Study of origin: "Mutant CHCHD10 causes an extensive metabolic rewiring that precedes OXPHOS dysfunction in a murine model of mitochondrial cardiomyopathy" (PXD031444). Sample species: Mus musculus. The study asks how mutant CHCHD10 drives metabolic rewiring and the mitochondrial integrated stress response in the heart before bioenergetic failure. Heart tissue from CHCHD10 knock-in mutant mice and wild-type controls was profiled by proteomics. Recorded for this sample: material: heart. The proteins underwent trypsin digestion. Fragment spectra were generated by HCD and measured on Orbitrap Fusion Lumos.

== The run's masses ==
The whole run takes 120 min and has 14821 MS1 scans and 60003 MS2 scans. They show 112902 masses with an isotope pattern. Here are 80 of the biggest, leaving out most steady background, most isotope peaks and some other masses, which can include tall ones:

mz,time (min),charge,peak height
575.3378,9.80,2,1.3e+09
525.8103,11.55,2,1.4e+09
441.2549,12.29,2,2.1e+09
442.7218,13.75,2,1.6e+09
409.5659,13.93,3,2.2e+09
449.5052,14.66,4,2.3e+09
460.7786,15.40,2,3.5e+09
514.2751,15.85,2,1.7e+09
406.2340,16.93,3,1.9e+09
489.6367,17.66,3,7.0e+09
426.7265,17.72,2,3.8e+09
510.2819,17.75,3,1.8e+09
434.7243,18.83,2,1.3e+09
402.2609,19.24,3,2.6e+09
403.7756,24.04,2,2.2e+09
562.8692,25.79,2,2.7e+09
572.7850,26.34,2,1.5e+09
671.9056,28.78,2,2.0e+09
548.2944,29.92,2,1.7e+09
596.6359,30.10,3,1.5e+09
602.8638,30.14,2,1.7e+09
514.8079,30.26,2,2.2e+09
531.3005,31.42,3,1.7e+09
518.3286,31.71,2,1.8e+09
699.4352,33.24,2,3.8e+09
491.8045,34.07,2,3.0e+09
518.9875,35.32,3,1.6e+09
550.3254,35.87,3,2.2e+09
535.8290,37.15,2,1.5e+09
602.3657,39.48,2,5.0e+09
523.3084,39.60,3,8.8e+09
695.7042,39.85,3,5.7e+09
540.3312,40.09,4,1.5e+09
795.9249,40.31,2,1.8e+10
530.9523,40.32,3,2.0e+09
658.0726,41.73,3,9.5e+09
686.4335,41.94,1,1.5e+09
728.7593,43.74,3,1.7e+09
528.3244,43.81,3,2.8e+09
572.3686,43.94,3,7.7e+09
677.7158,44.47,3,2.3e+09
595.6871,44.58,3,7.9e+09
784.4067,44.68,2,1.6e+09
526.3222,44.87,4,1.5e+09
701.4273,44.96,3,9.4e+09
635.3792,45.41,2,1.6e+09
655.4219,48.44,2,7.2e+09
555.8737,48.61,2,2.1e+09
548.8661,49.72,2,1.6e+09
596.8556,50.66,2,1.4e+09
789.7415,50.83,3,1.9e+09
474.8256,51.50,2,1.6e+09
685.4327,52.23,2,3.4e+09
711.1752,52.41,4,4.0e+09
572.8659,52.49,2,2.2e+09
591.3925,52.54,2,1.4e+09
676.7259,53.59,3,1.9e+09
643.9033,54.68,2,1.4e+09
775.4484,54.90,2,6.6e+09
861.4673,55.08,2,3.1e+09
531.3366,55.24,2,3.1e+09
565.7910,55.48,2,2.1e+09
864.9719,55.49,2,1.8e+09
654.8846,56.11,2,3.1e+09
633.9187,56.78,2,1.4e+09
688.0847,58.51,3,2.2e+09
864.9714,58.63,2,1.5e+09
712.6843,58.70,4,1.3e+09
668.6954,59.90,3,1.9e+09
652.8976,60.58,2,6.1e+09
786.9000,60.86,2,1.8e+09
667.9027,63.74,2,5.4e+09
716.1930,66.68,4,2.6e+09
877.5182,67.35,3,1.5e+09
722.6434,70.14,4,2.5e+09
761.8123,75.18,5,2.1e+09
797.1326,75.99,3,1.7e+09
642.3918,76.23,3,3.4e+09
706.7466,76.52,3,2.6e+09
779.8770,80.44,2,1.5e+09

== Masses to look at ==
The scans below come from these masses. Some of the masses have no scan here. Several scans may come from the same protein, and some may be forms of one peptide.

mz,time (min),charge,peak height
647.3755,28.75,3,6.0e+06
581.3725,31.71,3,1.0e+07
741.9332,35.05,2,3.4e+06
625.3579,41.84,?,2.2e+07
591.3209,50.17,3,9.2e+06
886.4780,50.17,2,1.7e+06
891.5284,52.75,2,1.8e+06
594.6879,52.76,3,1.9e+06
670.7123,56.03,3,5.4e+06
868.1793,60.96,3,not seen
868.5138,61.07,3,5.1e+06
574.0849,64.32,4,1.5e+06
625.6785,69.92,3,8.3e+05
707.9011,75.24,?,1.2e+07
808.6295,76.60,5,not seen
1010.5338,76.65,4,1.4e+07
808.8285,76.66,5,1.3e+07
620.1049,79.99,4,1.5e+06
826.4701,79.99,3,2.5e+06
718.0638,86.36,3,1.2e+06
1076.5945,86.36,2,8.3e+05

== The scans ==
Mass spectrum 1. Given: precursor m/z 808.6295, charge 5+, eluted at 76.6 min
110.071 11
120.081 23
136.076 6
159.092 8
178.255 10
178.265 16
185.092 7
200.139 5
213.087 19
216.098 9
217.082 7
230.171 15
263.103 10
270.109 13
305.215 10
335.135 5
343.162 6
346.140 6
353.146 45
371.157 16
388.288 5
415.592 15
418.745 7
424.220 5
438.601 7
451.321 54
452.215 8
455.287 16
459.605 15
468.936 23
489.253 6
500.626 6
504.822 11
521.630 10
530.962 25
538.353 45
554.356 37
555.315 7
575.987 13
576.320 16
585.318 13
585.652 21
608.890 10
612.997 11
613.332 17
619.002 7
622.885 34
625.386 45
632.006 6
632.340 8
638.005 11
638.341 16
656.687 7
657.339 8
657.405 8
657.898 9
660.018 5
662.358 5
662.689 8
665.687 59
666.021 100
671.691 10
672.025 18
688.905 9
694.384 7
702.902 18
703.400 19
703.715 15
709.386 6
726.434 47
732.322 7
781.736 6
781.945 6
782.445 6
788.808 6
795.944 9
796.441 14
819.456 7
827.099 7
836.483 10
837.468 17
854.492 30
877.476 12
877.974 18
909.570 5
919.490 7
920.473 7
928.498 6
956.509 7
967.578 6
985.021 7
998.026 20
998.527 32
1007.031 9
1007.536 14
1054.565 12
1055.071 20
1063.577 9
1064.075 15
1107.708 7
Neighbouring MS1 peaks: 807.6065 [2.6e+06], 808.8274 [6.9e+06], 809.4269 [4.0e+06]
ID: (tmtpro)-K(tmtpro)GDVVHC(cam)WYTGTLPDGTVFDTNIQTSSK(tmtpro)
ID confidence: near certain, 99%
Runners-up: none in contention
Protein: Peptidyl-prolyl cis-trans isomerase FKBP3 (Fkbp3, Q62446)
Annotated peaks:
- imm. H, 110.071
- imm. F, 120.081
- imm. Y, 136.076
- imm. W, 159.092
- internal PD-CO, 185.092
- internal PD, 213.087
- internal TN, 216.098
- internal DT, 217.082
- internal FD, 263.103
- internal PDG, 270.109
- whole tag, 305.215
- internal PDGT, 371.157
- b6^3+, 415.592
- y5-H2O^2+, 418.745
- y1, 451.321
- b3^2+, 455.287
- b7^3+, 468.936
- b4^2+, 504.822
- b8^3+, 530.962
- y2, 538.353
- b5^2+, 554.356
- b9^3+, 585.318
- b9^3+ isotope, 585.652
- b10^3+, 619.002
- b6^2+, 622.885
- y3, 625.386
- b11^3+, 638.005
- b11^3+ isotope, 638.341
- b12^3+, 671.691
- b12^3+ isotope, 672.025
- b7-NH3^2+, 694.384
- b7^2+, 702.902
- b7^2+ isotope, 703.400
- b13^3+, 709.386
- y4, 726.434
- b8^2+, 795.944
- b8^2+ isotope, 796.441
- y5-H2O, 836.483
- y5-NH3, 837.468
- y5, 854.492
- b9^2+, 877.476
- b9^2+ isotope, 877.974
- b3, 909.570
- b10-NH3^2+, 919.490
- b11^2+, 956.509
- y6, 967.578
- b12-H2O^2+, 998.026
- b12-NH3^2+, 998.527
- b12^2+, 1007.031
- b12^2+ isotope, 1007.536
- b13-H2O^2+, 1054.565
- b13-H2O^2+ isotope, 1055.071
- b13^2+, 1063.577
- b13^2+ isotope, 1064.075
- b5, 1107.708

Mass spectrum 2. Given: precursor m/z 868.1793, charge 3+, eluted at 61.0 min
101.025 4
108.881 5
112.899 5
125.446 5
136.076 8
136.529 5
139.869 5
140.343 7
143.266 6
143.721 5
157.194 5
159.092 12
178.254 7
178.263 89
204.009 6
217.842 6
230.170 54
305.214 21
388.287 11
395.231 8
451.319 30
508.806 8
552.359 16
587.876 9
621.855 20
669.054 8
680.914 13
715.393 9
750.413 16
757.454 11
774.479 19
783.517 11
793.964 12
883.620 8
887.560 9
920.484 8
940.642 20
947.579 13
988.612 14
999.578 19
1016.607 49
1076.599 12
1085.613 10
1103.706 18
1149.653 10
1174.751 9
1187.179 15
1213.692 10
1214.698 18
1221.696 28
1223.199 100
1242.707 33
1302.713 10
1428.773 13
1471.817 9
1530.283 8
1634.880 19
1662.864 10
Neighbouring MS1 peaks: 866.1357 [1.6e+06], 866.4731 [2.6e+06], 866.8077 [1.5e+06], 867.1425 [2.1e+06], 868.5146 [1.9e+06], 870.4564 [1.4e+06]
ID: (tmtpro)-ARLEIEPEWAYGK(tmtpro)K(tmtpro)
ID confidence: near certain, 99%
Runners-up: none in contention
Protein: Peptidyl-prolyl cis-trans isomerase FKBP3 (Fkbp3, Q62446)
Annotated peaks:
- imm. Y, 136.076
- imm. W, 159.092
- whole tag, 305.214
- y1, 451.319
- b6^2+, 508.806
- y4^2+, 552.359
- y5^2+, 587.876
- b8^2+, 621.855
- y6^2+, 680.914
- b10^2+, 750.413
- b4-NH3, 757.454
- b4, 774.479
- y8^2+, 793.964
- y2, 883.620
- b5, 887.560
- y3, 940.642
- a6, 988.612
- b6-NH3, 999.578
- b6, 1016.607
- b13^2+, 1076.599
- y4, 1103.706
- y5, 1174.751
- a8, 1214.698
- b8, 1242.707
- b9, 1428.773
- a11, 1634.880
- b11, 1662.864

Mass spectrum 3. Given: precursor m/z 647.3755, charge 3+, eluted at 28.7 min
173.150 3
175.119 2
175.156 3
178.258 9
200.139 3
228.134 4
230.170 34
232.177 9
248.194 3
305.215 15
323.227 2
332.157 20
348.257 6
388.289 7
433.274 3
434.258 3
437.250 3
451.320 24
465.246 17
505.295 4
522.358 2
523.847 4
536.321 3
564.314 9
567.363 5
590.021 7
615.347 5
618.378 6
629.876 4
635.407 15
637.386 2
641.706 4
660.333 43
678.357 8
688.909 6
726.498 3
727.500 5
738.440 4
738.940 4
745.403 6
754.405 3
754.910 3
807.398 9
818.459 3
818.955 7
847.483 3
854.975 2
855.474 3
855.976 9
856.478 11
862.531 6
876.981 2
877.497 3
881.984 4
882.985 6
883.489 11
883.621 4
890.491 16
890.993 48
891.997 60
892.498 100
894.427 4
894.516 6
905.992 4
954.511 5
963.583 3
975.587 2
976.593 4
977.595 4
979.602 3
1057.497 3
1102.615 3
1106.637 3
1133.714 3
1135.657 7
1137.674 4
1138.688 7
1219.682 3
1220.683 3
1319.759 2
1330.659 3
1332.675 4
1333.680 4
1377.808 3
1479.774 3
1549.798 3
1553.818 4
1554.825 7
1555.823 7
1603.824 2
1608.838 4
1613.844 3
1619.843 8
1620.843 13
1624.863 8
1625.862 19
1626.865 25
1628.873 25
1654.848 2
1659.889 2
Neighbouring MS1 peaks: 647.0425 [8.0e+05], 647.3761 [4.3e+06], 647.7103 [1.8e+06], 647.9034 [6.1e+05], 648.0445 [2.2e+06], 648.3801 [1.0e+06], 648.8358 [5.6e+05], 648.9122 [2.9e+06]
ID: (tmtpro)-C(cam)VNESYK(tmtpro)K(tmtpro)
ID confidence: very likely, 90%
Runners-up: none in contention
Protein: Palmitoyl-protein thioesterase 1 (Ppt1, O88531)
Annotated peaks:
- whole tag, 305.215
- a1, 437.250
- y1, 451.320
- b1, 465.246
- y3^2+, 523.847
- a2, 536.321
- b2, 564.314
- y4^2+, 567.363
- parent-NH3^3+, 641.706
- b3, 678.357
- y6^2+, 688.909
- y7^2+, 738.440
- y7^2+ isotope, 738.940
- b7^2+, 745.403
- b4, 807.398
- y2, 883.621
- b5, 894.427
- b6, 1057.497
- y4, 1133.714

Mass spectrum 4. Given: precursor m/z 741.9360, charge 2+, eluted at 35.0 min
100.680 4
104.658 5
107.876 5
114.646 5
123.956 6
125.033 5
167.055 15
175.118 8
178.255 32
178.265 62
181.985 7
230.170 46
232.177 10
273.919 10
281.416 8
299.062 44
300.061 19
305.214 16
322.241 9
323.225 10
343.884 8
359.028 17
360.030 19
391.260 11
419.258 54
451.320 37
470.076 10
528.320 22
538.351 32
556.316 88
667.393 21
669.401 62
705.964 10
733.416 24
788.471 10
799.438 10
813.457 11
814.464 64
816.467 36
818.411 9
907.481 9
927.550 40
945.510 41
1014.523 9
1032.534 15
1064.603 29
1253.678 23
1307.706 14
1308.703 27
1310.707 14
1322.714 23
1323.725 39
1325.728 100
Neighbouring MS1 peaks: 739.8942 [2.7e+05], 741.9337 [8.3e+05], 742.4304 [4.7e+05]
ID: (tmtpro)-NHLFESK(tmtpro)
ID confidence: near certain, 99%
Runners-up: none in contention
Protein: Peptidyl-prolyl cis-trans isomerase FKBP3 (Fkbp3, Q62446)
Annotated peaks:
- whole tag, 305.214
- a1, 391.260
- b1, 419.258
- y1, 451.320
- a2, 528.320
- y2, 538.351
- b2, 556.316
- y3, 667.393
- b3, 669.401
- parent-NH3^2+, 733.416
- a4, 788.471
- b4-NH3, 799.438
- y4, 814.464
- b4, 816.467
- y5, 927.550
- b5, 945.510
- b6-H2O, 1014.523
- b6, 1032.534
- y6, 1064.603

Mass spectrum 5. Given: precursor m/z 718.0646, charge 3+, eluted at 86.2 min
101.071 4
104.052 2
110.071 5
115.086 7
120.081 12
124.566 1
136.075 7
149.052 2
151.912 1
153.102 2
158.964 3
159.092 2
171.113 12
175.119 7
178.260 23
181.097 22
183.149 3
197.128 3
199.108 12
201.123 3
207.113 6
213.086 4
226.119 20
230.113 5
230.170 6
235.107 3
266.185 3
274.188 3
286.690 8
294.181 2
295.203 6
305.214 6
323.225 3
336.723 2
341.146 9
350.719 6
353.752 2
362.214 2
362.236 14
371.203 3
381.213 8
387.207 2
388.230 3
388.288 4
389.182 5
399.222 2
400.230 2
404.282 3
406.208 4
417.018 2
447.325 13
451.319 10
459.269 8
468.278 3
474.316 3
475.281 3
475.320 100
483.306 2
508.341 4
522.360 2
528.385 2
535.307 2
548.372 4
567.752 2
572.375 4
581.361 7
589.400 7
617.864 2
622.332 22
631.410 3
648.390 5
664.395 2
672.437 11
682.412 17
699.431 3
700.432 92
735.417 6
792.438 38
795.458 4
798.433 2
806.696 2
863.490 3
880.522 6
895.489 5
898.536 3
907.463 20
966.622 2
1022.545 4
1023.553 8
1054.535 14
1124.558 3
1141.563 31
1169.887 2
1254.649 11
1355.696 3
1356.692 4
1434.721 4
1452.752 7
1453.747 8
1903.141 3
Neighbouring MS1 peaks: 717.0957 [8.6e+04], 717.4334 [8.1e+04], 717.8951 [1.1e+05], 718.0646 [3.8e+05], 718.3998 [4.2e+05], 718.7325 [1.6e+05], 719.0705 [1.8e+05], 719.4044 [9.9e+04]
ID: (tmtpro)-GLPQPTISFDGIYANVR
ID confidence: near certain, 99%
Runners-up: none in contention
Protein: Ataxin-2 (Atxn2, O70305)
Annotated peaks:
- imm. Q, 101.071
- imm. F, 120.081
- imm. Y, 136.075
- internal GI, 171.113
- y1, 175.119
- internal PT-H2O, 181.097
- internal PT, 199.108
- internal IS, 201.123
- internal SF-CO, 207.113
- internal PQ, 226.119
- internal SF, 235.107
- y2, 274.188
- whole tag, 305.214
- b1, 362.236
- y3-NH3, 371.203
- y3, 388.230
- internal PTIS, 399.222
- a2, 447.325
- y4, 459.269
- b2, 475.320
- b3, 572.375
- y5, 622.332
- a4, 672.437
- b4, 700.432
- y6, 735.417
- y7, 792.438
- b6-H2O, 880.522
- b6, 898.536
- y8, 907.463
- y9, 1054.535
- y10, 1141.563
- y11, 1254.649
- y12, 1355.696
- y12 isotope, 1356.692
- y13, 1452.752
- y13 isotope, 1453.747

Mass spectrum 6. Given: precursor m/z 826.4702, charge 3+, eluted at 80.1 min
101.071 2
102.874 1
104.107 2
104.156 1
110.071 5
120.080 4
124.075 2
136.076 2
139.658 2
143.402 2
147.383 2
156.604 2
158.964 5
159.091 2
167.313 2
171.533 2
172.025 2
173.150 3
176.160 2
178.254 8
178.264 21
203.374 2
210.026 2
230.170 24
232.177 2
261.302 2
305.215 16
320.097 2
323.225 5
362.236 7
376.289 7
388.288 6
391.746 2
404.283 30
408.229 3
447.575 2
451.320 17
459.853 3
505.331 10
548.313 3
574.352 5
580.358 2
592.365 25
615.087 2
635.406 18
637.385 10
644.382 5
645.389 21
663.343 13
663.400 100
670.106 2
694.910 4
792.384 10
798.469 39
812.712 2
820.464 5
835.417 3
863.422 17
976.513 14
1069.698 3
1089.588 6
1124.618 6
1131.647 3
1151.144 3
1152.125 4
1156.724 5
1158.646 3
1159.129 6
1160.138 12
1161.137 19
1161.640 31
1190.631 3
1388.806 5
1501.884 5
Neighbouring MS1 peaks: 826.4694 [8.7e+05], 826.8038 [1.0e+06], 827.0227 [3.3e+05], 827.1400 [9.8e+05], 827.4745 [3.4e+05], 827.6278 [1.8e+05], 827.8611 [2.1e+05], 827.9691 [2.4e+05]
ID: (tmtpro)-GWDEALLTMSK(tmtpro)GEK(tmtpro)
ID confidence: near certain, 99%
Runners-up: none in contention
Protein: Peptidyl-prolyl cis-trans isomerase FKBP3 (Fkbp3, Q62446)
Annotated peaks:
- imm. W, 159.091
- whole tag, 305.215
- b1, 362.236
- y1, 451.320
- b2, 548.313
- y2, 580.358
- y3, 637.385
- y6^2+, 644.382
- b3, 663.343
- y7^2+, 694.910
- b4, 792.384
- parent-H2O^3+, 820.464
- b5, 863.422
- b6, 976.513
- y4, 1069.698
- b7, 1089.588
- y5, 1156.724
- b8, 1190.631
- y7, 1388.806
- y8, 1501.884

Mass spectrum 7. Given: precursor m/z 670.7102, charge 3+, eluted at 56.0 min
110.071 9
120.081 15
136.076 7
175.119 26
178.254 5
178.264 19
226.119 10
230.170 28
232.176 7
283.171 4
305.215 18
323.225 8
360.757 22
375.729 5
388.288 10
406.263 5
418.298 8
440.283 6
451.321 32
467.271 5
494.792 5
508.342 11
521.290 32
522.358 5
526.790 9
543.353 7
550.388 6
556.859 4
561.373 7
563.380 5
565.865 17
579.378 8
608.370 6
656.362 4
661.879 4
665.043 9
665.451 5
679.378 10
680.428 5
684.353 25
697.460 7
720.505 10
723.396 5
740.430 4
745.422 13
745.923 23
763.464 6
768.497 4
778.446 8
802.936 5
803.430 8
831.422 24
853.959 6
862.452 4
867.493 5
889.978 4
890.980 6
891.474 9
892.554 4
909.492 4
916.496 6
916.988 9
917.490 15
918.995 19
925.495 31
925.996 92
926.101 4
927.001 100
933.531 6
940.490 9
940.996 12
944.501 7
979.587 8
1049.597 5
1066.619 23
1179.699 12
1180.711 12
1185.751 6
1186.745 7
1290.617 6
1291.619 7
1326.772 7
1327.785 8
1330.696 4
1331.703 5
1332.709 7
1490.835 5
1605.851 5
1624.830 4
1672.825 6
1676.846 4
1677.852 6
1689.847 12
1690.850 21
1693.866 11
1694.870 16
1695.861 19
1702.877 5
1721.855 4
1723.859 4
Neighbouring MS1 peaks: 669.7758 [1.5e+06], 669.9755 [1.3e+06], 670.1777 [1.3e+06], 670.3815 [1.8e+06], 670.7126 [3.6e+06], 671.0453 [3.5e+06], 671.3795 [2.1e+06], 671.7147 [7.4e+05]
ID: (tmtpro)-TDYFLSSGDK(tmtpro)IR
ID confidence: near certain, 99%
Runners-up: none in contention
Protein: Phytanoyl-CoA dioxygenase domain-containing protein 1 (Phyhd1, Q9DB26)
Annotated peaks:
- imm. F, 120.081
- imm. Y, 136.076
- y1, 175.119
- whole tag, 305.215
- y3^2+, 360.757
- b1, 406.263
- b2, 521.290
- a3, 656.362
- b3, 684.353
- y3, 720.505
- y10^2+, 745.422
- y10^2+ isotope, 745.923
- y11^2+, 802.936
- a4, 803.430
- b4, 831.422
- y5, 892.554
- b11-H2O^2+, 909.492
- b5, 944.501
- y6, 979.587
- y7-NH3, 1049.597
- y7, 1066.619
- y8, 1179.699
- y8 isotope, 1180.711
- b9, 1290.617
- b9 isotope, 1291.619
- y9, 1326.772
- y9 isotope, 1327.785

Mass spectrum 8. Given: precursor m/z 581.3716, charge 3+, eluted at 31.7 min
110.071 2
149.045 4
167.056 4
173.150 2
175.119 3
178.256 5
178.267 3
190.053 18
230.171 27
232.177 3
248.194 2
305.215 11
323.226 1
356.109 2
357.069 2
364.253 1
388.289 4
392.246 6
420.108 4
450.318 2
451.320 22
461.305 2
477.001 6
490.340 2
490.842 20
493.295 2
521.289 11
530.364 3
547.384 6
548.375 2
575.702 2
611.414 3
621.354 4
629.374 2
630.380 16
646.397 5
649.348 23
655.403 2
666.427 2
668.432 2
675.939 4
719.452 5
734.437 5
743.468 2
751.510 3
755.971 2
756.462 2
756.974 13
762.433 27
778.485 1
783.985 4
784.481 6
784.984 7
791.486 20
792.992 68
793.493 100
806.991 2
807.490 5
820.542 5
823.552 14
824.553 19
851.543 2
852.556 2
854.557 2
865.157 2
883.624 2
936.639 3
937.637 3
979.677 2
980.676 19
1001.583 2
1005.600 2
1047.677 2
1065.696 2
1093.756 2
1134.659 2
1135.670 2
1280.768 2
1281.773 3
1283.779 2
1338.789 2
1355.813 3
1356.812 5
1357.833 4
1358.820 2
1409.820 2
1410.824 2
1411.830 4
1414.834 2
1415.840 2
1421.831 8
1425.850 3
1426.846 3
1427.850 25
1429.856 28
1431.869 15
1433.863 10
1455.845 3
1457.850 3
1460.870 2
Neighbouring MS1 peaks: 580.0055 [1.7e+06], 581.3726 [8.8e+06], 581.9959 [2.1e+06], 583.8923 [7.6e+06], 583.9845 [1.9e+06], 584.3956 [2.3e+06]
ID: (tmtpro)-SEQLPK(tmtpro)K(tmtpro)
ID confidence: near certain, 99%
Runners-up: none in contention
Protein: Peptidyl-prolyl cis-trans isomerase FKBP3 (Fkbp3, Q62446)
Annotated peaks:
- whole tag, 305.215
- a1, 364.253
- b1, 392.246
- y1, 451.320
- y3^2+, 490.842
- a2, 493.295
- b2, 521.289
- y4^2+, 547.384
- parent-NH3^3+, 575.702
- y5^2+, 611.414
- a3, 621.354
- b6^2+, 646.397
- b3, 649.348
- y6^2+, 675.939
- a4, 734.437
- b4, 762.433
- y2, 883.624
- y3, 980.676
- y4, 1093.756

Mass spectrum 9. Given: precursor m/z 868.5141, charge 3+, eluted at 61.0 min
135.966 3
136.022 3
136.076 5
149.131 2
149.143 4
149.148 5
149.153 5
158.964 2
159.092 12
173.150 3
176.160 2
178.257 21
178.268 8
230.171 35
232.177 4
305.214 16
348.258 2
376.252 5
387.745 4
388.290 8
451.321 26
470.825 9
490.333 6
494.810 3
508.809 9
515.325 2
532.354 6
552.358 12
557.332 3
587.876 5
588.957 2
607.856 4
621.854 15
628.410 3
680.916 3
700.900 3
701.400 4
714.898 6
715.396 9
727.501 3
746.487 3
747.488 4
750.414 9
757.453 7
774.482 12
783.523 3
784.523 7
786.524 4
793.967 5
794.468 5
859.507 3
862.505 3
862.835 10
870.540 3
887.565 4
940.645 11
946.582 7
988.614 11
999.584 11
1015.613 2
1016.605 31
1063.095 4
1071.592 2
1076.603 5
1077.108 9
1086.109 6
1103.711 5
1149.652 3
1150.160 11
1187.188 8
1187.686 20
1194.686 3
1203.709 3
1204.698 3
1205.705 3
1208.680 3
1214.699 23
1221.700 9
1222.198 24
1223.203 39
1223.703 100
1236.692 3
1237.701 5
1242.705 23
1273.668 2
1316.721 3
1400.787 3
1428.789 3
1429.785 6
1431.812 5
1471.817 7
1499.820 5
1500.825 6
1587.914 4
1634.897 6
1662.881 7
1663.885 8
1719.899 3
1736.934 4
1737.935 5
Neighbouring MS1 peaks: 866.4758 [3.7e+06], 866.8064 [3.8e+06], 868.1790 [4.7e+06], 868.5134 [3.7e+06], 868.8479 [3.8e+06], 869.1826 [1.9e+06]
ID: (tmtpro)-ARLEIEPEWAYGK(tmtpro)K(tmtpro) with an M+1 precursor
ID confidence: near certain, 99%
Runners-up: none in contention
Protein: Peptidyl-prolyl cis-trans isomerase FKBP3 (Fkbp3, Q62446)
Annotated peaks:
- imm. Y, 136.076
- imm. W, 159.092
- whole tag, 305.214
- a1, 348.258
- b1, 376.252
- b4^2+, 387.745
- y1, 451.321
- y3^2+, 470.825
- b6^2+, 508.809
- b2-NH3, 515.325
- b2, 532.354
- y4^2+, 552.358
- b7^2+, 557.332
- y5^2+, 587.876
- b8^2+, 621.854
- b3-NH3, 628.410
- y6^2+, 680.916
- b9^2+, 714.898
- b9^2+ isotope, 715.396
- a4, 746.487
- a4 isotope, 747.488
- b10^2+, 750.414
- b4-NH3, 757.453
- b4, 774.482
- y8^2+, 793.967
- y8^2+ isotope, 794.468
- parent-NH3^3+, 862.505
- parent-NH3^3+ isotope, 862.835
- b5-NH3, 870.540
- b5, 887.565
- y3, 940.645
- a6, 988.614
- b6-NH3, 999.584
- b6, 1016.605
- b13^2+, 1076.603
- b13^2+ isotope, 1077.108
- y4, 1103.711
- b8, 1242.705
- a9, 1400.787
- b9, 1428.789
- b9 isotope, 1429.785
- a10, 1471.817
- b10, 1499.820
- b10 isotope, 1500.825
- a11, 1634.897
- b11, 1662.881
- b11 isotope, 1663.885
- b12, 1719.899

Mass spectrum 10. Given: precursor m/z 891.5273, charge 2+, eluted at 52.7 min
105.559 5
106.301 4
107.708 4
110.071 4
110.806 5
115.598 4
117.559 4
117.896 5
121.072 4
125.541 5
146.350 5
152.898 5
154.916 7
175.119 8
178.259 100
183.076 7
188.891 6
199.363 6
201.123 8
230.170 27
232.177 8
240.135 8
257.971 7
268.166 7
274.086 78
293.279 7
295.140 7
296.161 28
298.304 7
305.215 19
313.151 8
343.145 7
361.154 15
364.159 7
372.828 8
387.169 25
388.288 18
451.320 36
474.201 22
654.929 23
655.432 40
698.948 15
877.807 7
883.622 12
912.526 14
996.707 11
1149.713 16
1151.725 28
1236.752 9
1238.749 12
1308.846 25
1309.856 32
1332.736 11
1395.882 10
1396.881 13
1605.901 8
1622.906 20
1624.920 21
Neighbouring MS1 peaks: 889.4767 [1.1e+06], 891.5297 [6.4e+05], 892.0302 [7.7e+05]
ID: (ac)-AC(cam)LSPSQLK(tmtpro)K(tmtpro)
ID confidence: near certain, 99%
Runners-up: none in contention
Protein: Phytanoyl-CoA dioxygenase domain-containing protein 1 (Phyhd1, Q9DB26)
Annotated peaks:
- b2, 274.086
- internal PSQ-H2O, 295.140
- whole tag, 305.215
- internal PSQ, 313.151
- internal C(cam)LS-H2O, 343.145
- internal C(cam)LS, 361.154
- b3, 387.169
- y1, 451.320
- b4, 474.201
- y6^2+, 654.929
- y2, 883.622
- y3, 996.707
- y6, 1308.846
- y6 isotope, 1309.856
- y7, 1395.882
- y7 isotope, 1396.881

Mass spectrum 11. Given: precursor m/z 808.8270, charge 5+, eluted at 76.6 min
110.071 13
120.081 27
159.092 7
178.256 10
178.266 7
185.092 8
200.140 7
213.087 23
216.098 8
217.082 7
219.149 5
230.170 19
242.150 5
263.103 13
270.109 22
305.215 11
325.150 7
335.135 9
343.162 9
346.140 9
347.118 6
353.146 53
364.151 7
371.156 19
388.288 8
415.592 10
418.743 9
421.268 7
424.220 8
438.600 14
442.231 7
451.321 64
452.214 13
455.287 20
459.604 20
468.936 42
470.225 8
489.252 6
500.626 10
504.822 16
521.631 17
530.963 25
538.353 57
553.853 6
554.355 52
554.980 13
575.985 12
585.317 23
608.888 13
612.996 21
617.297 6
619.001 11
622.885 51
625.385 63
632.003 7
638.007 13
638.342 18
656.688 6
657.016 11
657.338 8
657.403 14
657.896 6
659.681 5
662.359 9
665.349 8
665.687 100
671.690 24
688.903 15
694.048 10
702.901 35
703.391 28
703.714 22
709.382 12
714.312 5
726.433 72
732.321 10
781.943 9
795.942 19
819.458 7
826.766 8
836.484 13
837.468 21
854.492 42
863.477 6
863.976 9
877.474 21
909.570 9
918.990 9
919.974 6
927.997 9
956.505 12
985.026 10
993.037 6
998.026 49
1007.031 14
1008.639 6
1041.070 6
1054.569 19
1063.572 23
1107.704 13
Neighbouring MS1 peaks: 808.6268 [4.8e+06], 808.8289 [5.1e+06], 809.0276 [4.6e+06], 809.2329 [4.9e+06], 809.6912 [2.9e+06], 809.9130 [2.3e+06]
ID: (tmtpro)-K(tmtpro)GDVVHC(cam)WYTGTLPDGTVFDTNIQTSSK(tmtpro) with an M+1 precursor
ID confidence: very likely, 85%
Runners-up: (tmtpro)-K(tmtpro)GDVVHC(cam)WYTGTLPDGTVFDTN(deam)IQTSSK(tmtpro), long shot, 15%
Deamidation and a 13C precursor both add about 1 Da.
Protein: Peptidyl-prolyl cis-trans isomerase FKBP3 (Fkbp3, Q62446)
Annotated peaks for the first candidate:
- imm. H, 110.071
- imm. F, 120.081
- imm. W, 159.092
- internal PD-CO, 185.092
- internal PD, 213.087
- internal TN, 216.098
- internal DT, 217.082
- internal IQ, 242.150
- internal FD, 263.103
- internal PDG, 270.109
- whole tag, 305.215
- internal FDT-H2O, 346.140
- internal C(cam)W, 347.118
- internal FDT, 364.151
- internal PDGT, 371.156
- b6^3+, 415.592
- y5-H2O^2+, 418.743
- y1, 451.321
- b3^2+, 455.287
- b7^3+, 468.936
- internal PDGTV, 470.225
- b4^2+, 504.822
- b8^3+, 530.963
- y2, 538.353
- b5^2+, 554.355
- b9^3+, 585.317
- internal PDGTVF, 617.297
- b10^3+, 619.001
- b6^2+, 622.885
- y3, 625.385
- b11^3+, 638.007
- b11^3+ isotope, 638.342
- b12^3+, 671.690
- b7^2+, 702.901
- b13^3+, 709.382
- y4, 726.433
- b8^2+, 795.942
- y5-H2O, 836.484
- y5-NH3, 837.468
- y5, 854.492
- b9^2+, 877.474
- b3, 909.570
- b10-H2O^2+, 918.990
- b10^2+, 927.997
- b11^2+, 956.505
- b12-H2O^2+, 998.026
- b12^2+, 1007.031
- b4, 1008.639
- b13-H2O^2+, 1054.569
- b13^2+, 1063.572
- b5, 1107.704

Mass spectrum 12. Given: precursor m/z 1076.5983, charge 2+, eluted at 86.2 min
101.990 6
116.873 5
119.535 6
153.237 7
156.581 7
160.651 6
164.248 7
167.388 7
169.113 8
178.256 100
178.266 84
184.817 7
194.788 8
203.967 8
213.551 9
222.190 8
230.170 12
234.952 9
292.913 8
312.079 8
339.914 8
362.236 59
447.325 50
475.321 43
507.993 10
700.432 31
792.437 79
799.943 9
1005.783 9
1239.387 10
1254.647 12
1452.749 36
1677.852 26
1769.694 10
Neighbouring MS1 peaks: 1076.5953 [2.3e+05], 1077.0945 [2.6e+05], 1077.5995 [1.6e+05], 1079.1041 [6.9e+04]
The same neutral mass as scan 5, in a different charge state and at about the same time. Shared peaks include that scan's b1, b2, b4, y7, y11 and y13.
ID: (tmtpro)-GLPQPTISFDGIYANVR
ID confidence: very likely, 90%
Runners-up: none in contention
Protein: Ataxin-2 (Atxn2, O70305)
Annotated peaks:
- b1, 362.236
- a2, 447.325
- b2, 475.321
- b4, 700.432
- y7, 792.437
- y11, 1254.647
- y13, 1452.749
- y15, 1677.852

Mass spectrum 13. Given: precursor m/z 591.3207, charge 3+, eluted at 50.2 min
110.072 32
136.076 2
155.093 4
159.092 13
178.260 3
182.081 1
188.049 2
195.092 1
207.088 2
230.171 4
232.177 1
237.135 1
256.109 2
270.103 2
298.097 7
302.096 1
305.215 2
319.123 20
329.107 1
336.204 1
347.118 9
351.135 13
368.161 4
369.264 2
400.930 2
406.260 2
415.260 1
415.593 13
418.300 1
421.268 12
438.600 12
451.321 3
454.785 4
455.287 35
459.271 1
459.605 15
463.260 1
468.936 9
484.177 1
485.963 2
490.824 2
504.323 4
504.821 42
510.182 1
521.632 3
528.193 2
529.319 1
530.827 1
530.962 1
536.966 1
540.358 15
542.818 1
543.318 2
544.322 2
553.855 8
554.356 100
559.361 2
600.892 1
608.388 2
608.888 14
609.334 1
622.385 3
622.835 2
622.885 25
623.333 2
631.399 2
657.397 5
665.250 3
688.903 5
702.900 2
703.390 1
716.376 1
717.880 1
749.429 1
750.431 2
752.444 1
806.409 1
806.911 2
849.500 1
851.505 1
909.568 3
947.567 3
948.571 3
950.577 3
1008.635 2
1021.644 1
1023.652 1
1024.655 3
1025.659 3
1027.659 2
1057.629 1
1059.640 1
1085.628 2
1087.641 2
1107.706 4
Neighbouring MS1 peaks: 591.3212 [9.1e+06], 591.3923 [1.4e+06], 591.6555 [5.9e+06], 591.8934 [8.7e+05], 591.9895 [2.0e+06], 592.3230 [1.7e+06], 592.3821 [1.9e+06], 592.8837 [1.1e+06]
Against scan 1, the neutral mass is about 2267.17 Da lighter. The peaks in common include scan 1's b3, b3^2+, b4^2+, b5, b5^2+, b6^2+ and b7^2+.
ID: (tmtpro)-K(tmtpro)GDVVHC(cam)WY
ID confidence: near certain, 99%
Runners-up: none in contention
Protein: Peptidyl-prolyl cis-trans isomerase FKBP3 (Fkbp3, Q62446)
Annotated peaks:
- imm. H, 110.072
- imm. Y, 136.076
- imm. W, 159.092
- y1, 182.081
- internal VH, 237.135
- internal HC(cam)-CO, 270.103
- internal HC(cam), 298.097
- whole tag, 305.215
- internal C(cam)W-CO, 319.123
- internal VVH, 336.204
- internal C(cam)W, 347.118
- y2, 368.161
- b1^2+, 369.264
- b3^2+, 455.287
- internal HC(cam)W, 484.177
- b4^2+, 504.821
- y3-H2O, 510.182
- y3, 528.193
- b5^2+, 554.356
- b6^2+, 622.885
- y4, 665.250
- b7^2+, 702.900
- b3, 909.568
- b4, 1008.635
- b5, 1107.706

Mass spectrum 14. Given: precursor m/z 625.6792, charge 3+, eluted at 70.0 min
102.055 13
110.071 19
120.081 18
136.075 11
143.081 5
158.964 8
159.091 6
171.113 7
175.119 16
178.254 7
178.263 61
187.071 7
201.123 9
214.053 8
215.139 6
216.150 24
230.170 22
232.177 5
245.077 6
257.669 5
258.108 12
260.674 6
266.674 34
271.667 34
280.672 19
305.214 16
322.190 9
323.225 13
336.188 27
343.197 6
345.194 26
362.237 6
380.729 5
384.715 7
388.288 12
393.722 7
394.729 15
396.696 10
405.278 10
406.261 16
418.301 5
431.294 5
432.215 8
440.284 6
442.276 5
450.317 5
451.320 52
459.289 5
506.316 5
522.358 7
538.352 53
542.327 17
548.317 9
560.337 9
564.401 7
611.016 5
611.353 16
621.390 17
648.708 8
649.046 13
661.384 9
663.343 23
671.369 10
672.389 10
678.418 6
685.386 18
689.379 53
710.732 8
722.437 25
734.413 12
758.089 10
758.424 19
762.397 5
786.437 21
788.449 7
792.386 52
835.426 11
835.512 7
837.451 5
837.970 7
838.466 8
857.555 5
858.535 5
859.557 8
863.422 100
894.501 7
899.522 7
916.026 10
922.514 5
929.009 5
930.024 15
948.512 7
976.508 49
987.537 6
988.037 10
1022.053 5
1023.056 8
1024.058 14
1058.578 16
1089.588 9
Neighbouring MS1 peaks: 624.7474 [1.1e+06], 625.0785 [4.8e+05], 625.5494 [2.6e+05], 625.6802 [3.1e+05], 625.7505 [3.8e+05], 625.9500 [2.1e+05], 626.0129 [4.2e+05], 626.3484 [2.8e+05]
Relative to scan 6, the neutral mass is about 602.37 Da lighter. Recurring here: scan 6's b1, b2, b3, b4, b5, b6, b7 and y1. Moved by the same mass, divided by the ion's charge: that scan's y6^2+ to 343.197 (y3^2+ here), y7 to 786.437 (y4 here), y7^2+ to 393.722 (y4^2+ here), y8 to 899.522 (y5 here).
ID: (tmtpro)-GWDEALLTM(ox)SK(tmtpro)
ID confidence: near certain, 99%
Runners-up: none in contention
Protein: Peptidyl-prolyl cis-trans isomerase FKBP3 (Fkbp3, Q62446)
Annotated peaks:
- imm. E, 102.055
- imm. W, 159.091
- y2-H2O^2+, 260.674
- whole tag, 305.214
- y3^2+, 343.197
- b1, 362.237
- y4-H2O^2+, 384.715
- y4^2+, 393.722
- y1, 451.320
- y2, 538.352
- y7^2+, 542.327
- b2, 548.317
- y3-CH4SO, 621.390
- b3, 663.343
- y3, 685.386
- y4-CH4SO, 722.437
- y4, 786.437
- b4, 792.386
- a5, 835.426
- b5, 863.422
- y5, 899.522
- a6, 948.512
- b6, 976.508
- b7, 1089.588

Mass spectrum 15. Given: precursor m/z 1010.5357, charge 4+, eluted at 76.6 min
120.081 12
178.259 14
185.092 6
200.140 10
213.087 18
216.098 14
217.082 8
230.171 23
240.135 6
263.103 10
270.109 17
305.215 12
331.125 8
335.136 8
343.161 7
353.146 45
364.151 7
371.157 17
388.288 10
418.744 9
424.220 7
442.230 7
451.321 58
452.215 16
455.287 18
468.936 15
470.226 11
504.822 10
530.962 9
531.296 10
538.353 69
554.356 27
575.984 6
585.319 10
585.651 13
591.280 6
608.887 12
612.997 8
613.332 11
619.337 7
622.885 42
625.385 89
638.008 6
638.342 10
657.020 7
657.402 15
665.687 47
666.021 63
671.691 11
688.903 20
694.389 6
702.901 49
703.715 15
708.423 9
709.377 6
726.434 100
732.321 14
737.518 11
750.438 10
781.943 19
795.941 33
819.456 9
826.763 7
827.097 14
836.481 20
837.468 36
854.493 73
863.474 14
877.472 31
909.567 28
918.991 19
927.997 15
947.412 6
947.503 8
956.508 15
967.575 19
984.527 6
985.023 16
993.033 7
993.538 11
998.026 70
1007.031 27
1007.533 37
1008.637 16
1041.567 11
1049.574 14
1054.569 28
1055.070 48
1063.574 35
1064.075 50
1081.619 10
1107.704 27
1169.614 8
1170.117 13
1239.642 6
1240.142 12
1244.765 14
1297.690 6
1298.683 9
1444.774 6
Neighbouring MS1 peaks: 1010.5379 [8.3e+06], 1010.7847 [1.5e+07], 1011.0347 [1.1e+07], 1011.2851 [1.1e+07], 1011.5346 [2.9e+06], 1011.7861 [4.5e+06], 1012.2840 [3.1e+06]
The same neutral mass as scan 1, at another charge and at about the same time. Recurring here: that scan's b12^3+, b13^2+, y1, y2, y3, y4, y5 and y6.
ID: (tmtpro)-K(tmtpro)GDVVHC(cam)WYTGTLPDGTVFDTNIQTSSK(tmtpro)
ID confidence: near certain, 99%
Runners-up: none in contention
Protein: Peptidyl-prolyl cis-trans isomerase FKBP3 (Fkbp3, Q62446)
Annotated peaks:
- imm. F, 120.081
- internal PD-CO, 185.092
- internal PD, 213.087
- internal TN, 216.098
- internal DT, 217.082
- internal FD, 263.103
- internal PDG, 270.109
- whole tag, 305.215
- internal DTN, 331.125
- internal FDT, 364.151
- internal PDGT, 371.157
- y5-H2O^2+, 418.744
- y1, 451.321
- b3^2+, 455.287
- b7^3+, 468.936
- internal PDGTV, 470.226
- b4^2+, 504.822
- b8^3+, 530.962
- b8^3+ isotope, 531.296
- y2, 538.353
- b5^2+, 554.356
- b9^3+, 585.319
- b9^3+ isotope, 585.651
- b6^2+, 622.885
- y3, 625.385
- b11^3+, 638.008
- b11^3+ isotope, 638.342
- b12^3+, 671.691
- b7-NH3^2+, 694.389
- b7^2+, 702.901
- y4-H2O, 708.423
- y4, 726.434
- b1, 737.518
- b8^2+, 795.941
- y5-H2O, 836.481
- y5-NH3, 837.468
- y5, 854.493
- b9^2+, 877.472
- b3, 909.567
- b10-H2O^2+, 918.991
- b10^2+, 927.997
- b11-H2O^2+, 947.503
- b11^2+, 956.508
- y6, 967.575
- b12-H2O^2+, 998.026
- b12^2+, 1007.031
- b12^2+ isotope, 1007.533
- b4, 1008.637
- b13-H2O^2+, 1054.569
- b13-NH3^2+, 1055.070
- b13^2+, 1063.574
- b13^2+ isotope, 1064.075
- y7, 1081.619
- b5, 1107.704
- b15^2+, 1169.614
- b15^2+ isotope, 1170.117
- b17-H2O^2+, 1239.642
- b17-NH3^2+, 1240.142
- b6, 1244.765
- y9, 1297.690
- y9 isotope, 1298.683
- y10, 1444.774

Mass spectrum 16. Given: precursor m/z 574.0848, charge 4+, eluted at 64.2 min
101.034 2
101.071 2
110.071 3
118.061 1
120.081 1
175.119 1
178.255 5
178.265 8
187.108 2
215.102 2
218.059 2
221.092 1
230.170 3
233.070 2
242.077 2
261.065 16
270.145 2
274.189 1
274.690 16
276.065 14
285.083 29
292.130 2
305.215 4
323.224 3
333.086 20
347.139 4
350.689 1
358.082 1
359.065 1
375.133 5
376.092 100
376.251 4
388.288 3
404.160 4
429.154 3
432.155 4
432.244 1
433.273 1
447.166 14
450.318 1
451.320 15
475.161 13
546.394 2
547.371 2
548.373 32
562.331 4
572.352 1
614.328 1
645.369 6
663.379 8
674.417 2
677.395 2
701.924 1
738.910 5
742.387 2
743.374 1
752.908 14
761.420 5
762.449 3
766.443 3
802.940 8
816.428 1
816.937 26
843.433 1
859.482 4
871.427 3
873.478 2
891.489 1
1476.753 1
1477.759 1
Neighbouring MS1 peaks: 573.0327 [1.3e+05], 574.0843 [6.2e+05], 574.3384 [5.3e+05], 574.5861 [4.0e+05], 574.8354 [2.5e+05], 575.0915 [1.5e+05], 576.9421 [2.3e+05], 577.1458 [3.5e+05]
ID: (tmtpro)-AWTVEQLRSEQLPK(tmtpro)
ID confidence: near certain, 99%
Runners-up: none in contention
Protein: Peptidyl-prolyl cis-trans isomerase FKBP3 (Fkbp3, Q62446)
Annotated peaks:
- imm. Q, 101.071
- y2^2+, 274.690
- whole tag, 305.215
- b1, 376.251
- y1, 451.320
- y2, 548.373
- b2, 562.331
- b3-H2O, 645.369
- b3, 663.379
- y9^2+, 701.924
- b10^2+, 752.908
- b4, 762.449
- y10^2+, 766.443
- b11^2+, 816.937
- b12^2+, 873.478
- b5, 891.489

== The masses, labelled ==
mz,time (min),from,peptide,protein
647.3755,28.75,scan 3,(tmtpro)-C(cam)VNESYK(tmtpro)K(tmtpro),Ppt1
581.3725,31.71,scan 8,(tmtpro)-SEQLPK(tmtpro)K(tmtpro),Fkbp3
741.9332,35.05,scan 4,(tmtpro)-NHLFESK(tmtpro),Fkbp3
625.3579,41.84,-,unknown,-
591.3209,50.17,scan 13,(tmtpro)-K(tmtpro)GDVVHC(cam)WY,Fkbp3
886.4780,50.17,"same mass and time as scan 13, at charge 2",(tmtpro)-K(tmtpro)GDVVHC(cam)WY,Fkbp3
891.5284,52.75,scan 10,(ac)-AC(cam)LSPSQLK(tmtpro)K(tmtpro),Phyhd1
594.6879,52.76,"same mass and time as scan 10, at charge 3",(ac)-AC(cam)LSPSQLK(tmtpro)K(tmtpro),Phyhd1
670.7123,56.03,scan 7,(tmtpro)-TDYFLSSGDK(tmtpro)IR,Phyhd1
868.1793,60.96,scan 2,(tmtpro)-ARLEIEPEWAYGK(tmtpro)K(tmtpro),Fkbp3
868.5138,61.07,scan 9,(tmtpro)-ARLEIEPEWAYGK(tmtpro)K(tmtpro) with an M+1 precursor,Fkbp3
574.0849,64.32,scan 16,(tmtpro)-AWTVEQLRSEQLPK(tmtpro),Fkbp3
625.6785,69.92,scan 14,(tmtpro)-GWDEALLTM(ox)SK(tmtpro),Fkbp3
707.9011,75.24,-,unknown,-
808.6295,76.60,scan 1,(tmtpro)-K(tmtpro)GDVVHC(cam)WYTGTLPDGTVFDTNIQTSSK(tmtpro),Fkbp3
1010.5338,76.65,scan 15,(tmtpro)-K(tmtpro)GDVVHC(cam)WYTGTLPDGTVFDTNIQTSSK(tmtpro),Fkbp3
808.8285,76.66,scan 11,(tmtpro)-K(tmtpro)GDVVHC(cam)WYTGTLPDGTVFDTNIQTSSK(tmtpro) with an M+1 precursor,Fkbp3
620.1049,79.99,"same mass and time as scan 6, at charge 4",(tmtpro)-GWDEALLTMSK(tmtpro)GEK(tmtpro),Fkbp3
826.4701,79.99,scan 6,(tmtpro)-GWDEALLTMSK(tmtpro)GEK(tmtpro),Fkbp3
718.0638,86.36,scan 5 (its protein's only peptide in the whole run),(tmtpro)-GLPQPTISFDGIYANVR,Atxn2 (rests on one peptide)
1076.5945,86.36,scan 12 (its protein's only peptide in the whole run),(tmtpro)-GLPQPTISFDGIYANVR,Atxn2 (rests on one peptide)

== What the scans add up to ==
- Scans 1, 2, 4, 6, 8, 9, 11, 13, 14, 15 and 16: 8 peptides of Peptidyl-prolyl cis-trans isomerase FKBP3 (Fkbp3, Q62446). These scans cover residues 9-23, 64-70, 127-154 and 174-201 of its 224 residues.
- Scans 7 and 10: 2 peptides of Phytanoyl-CoA dioxygenase domain-containing protein 1 (Phyhd1, Q9DB26). These scans cover residues 2-11 and 67-78 of its 291 residues.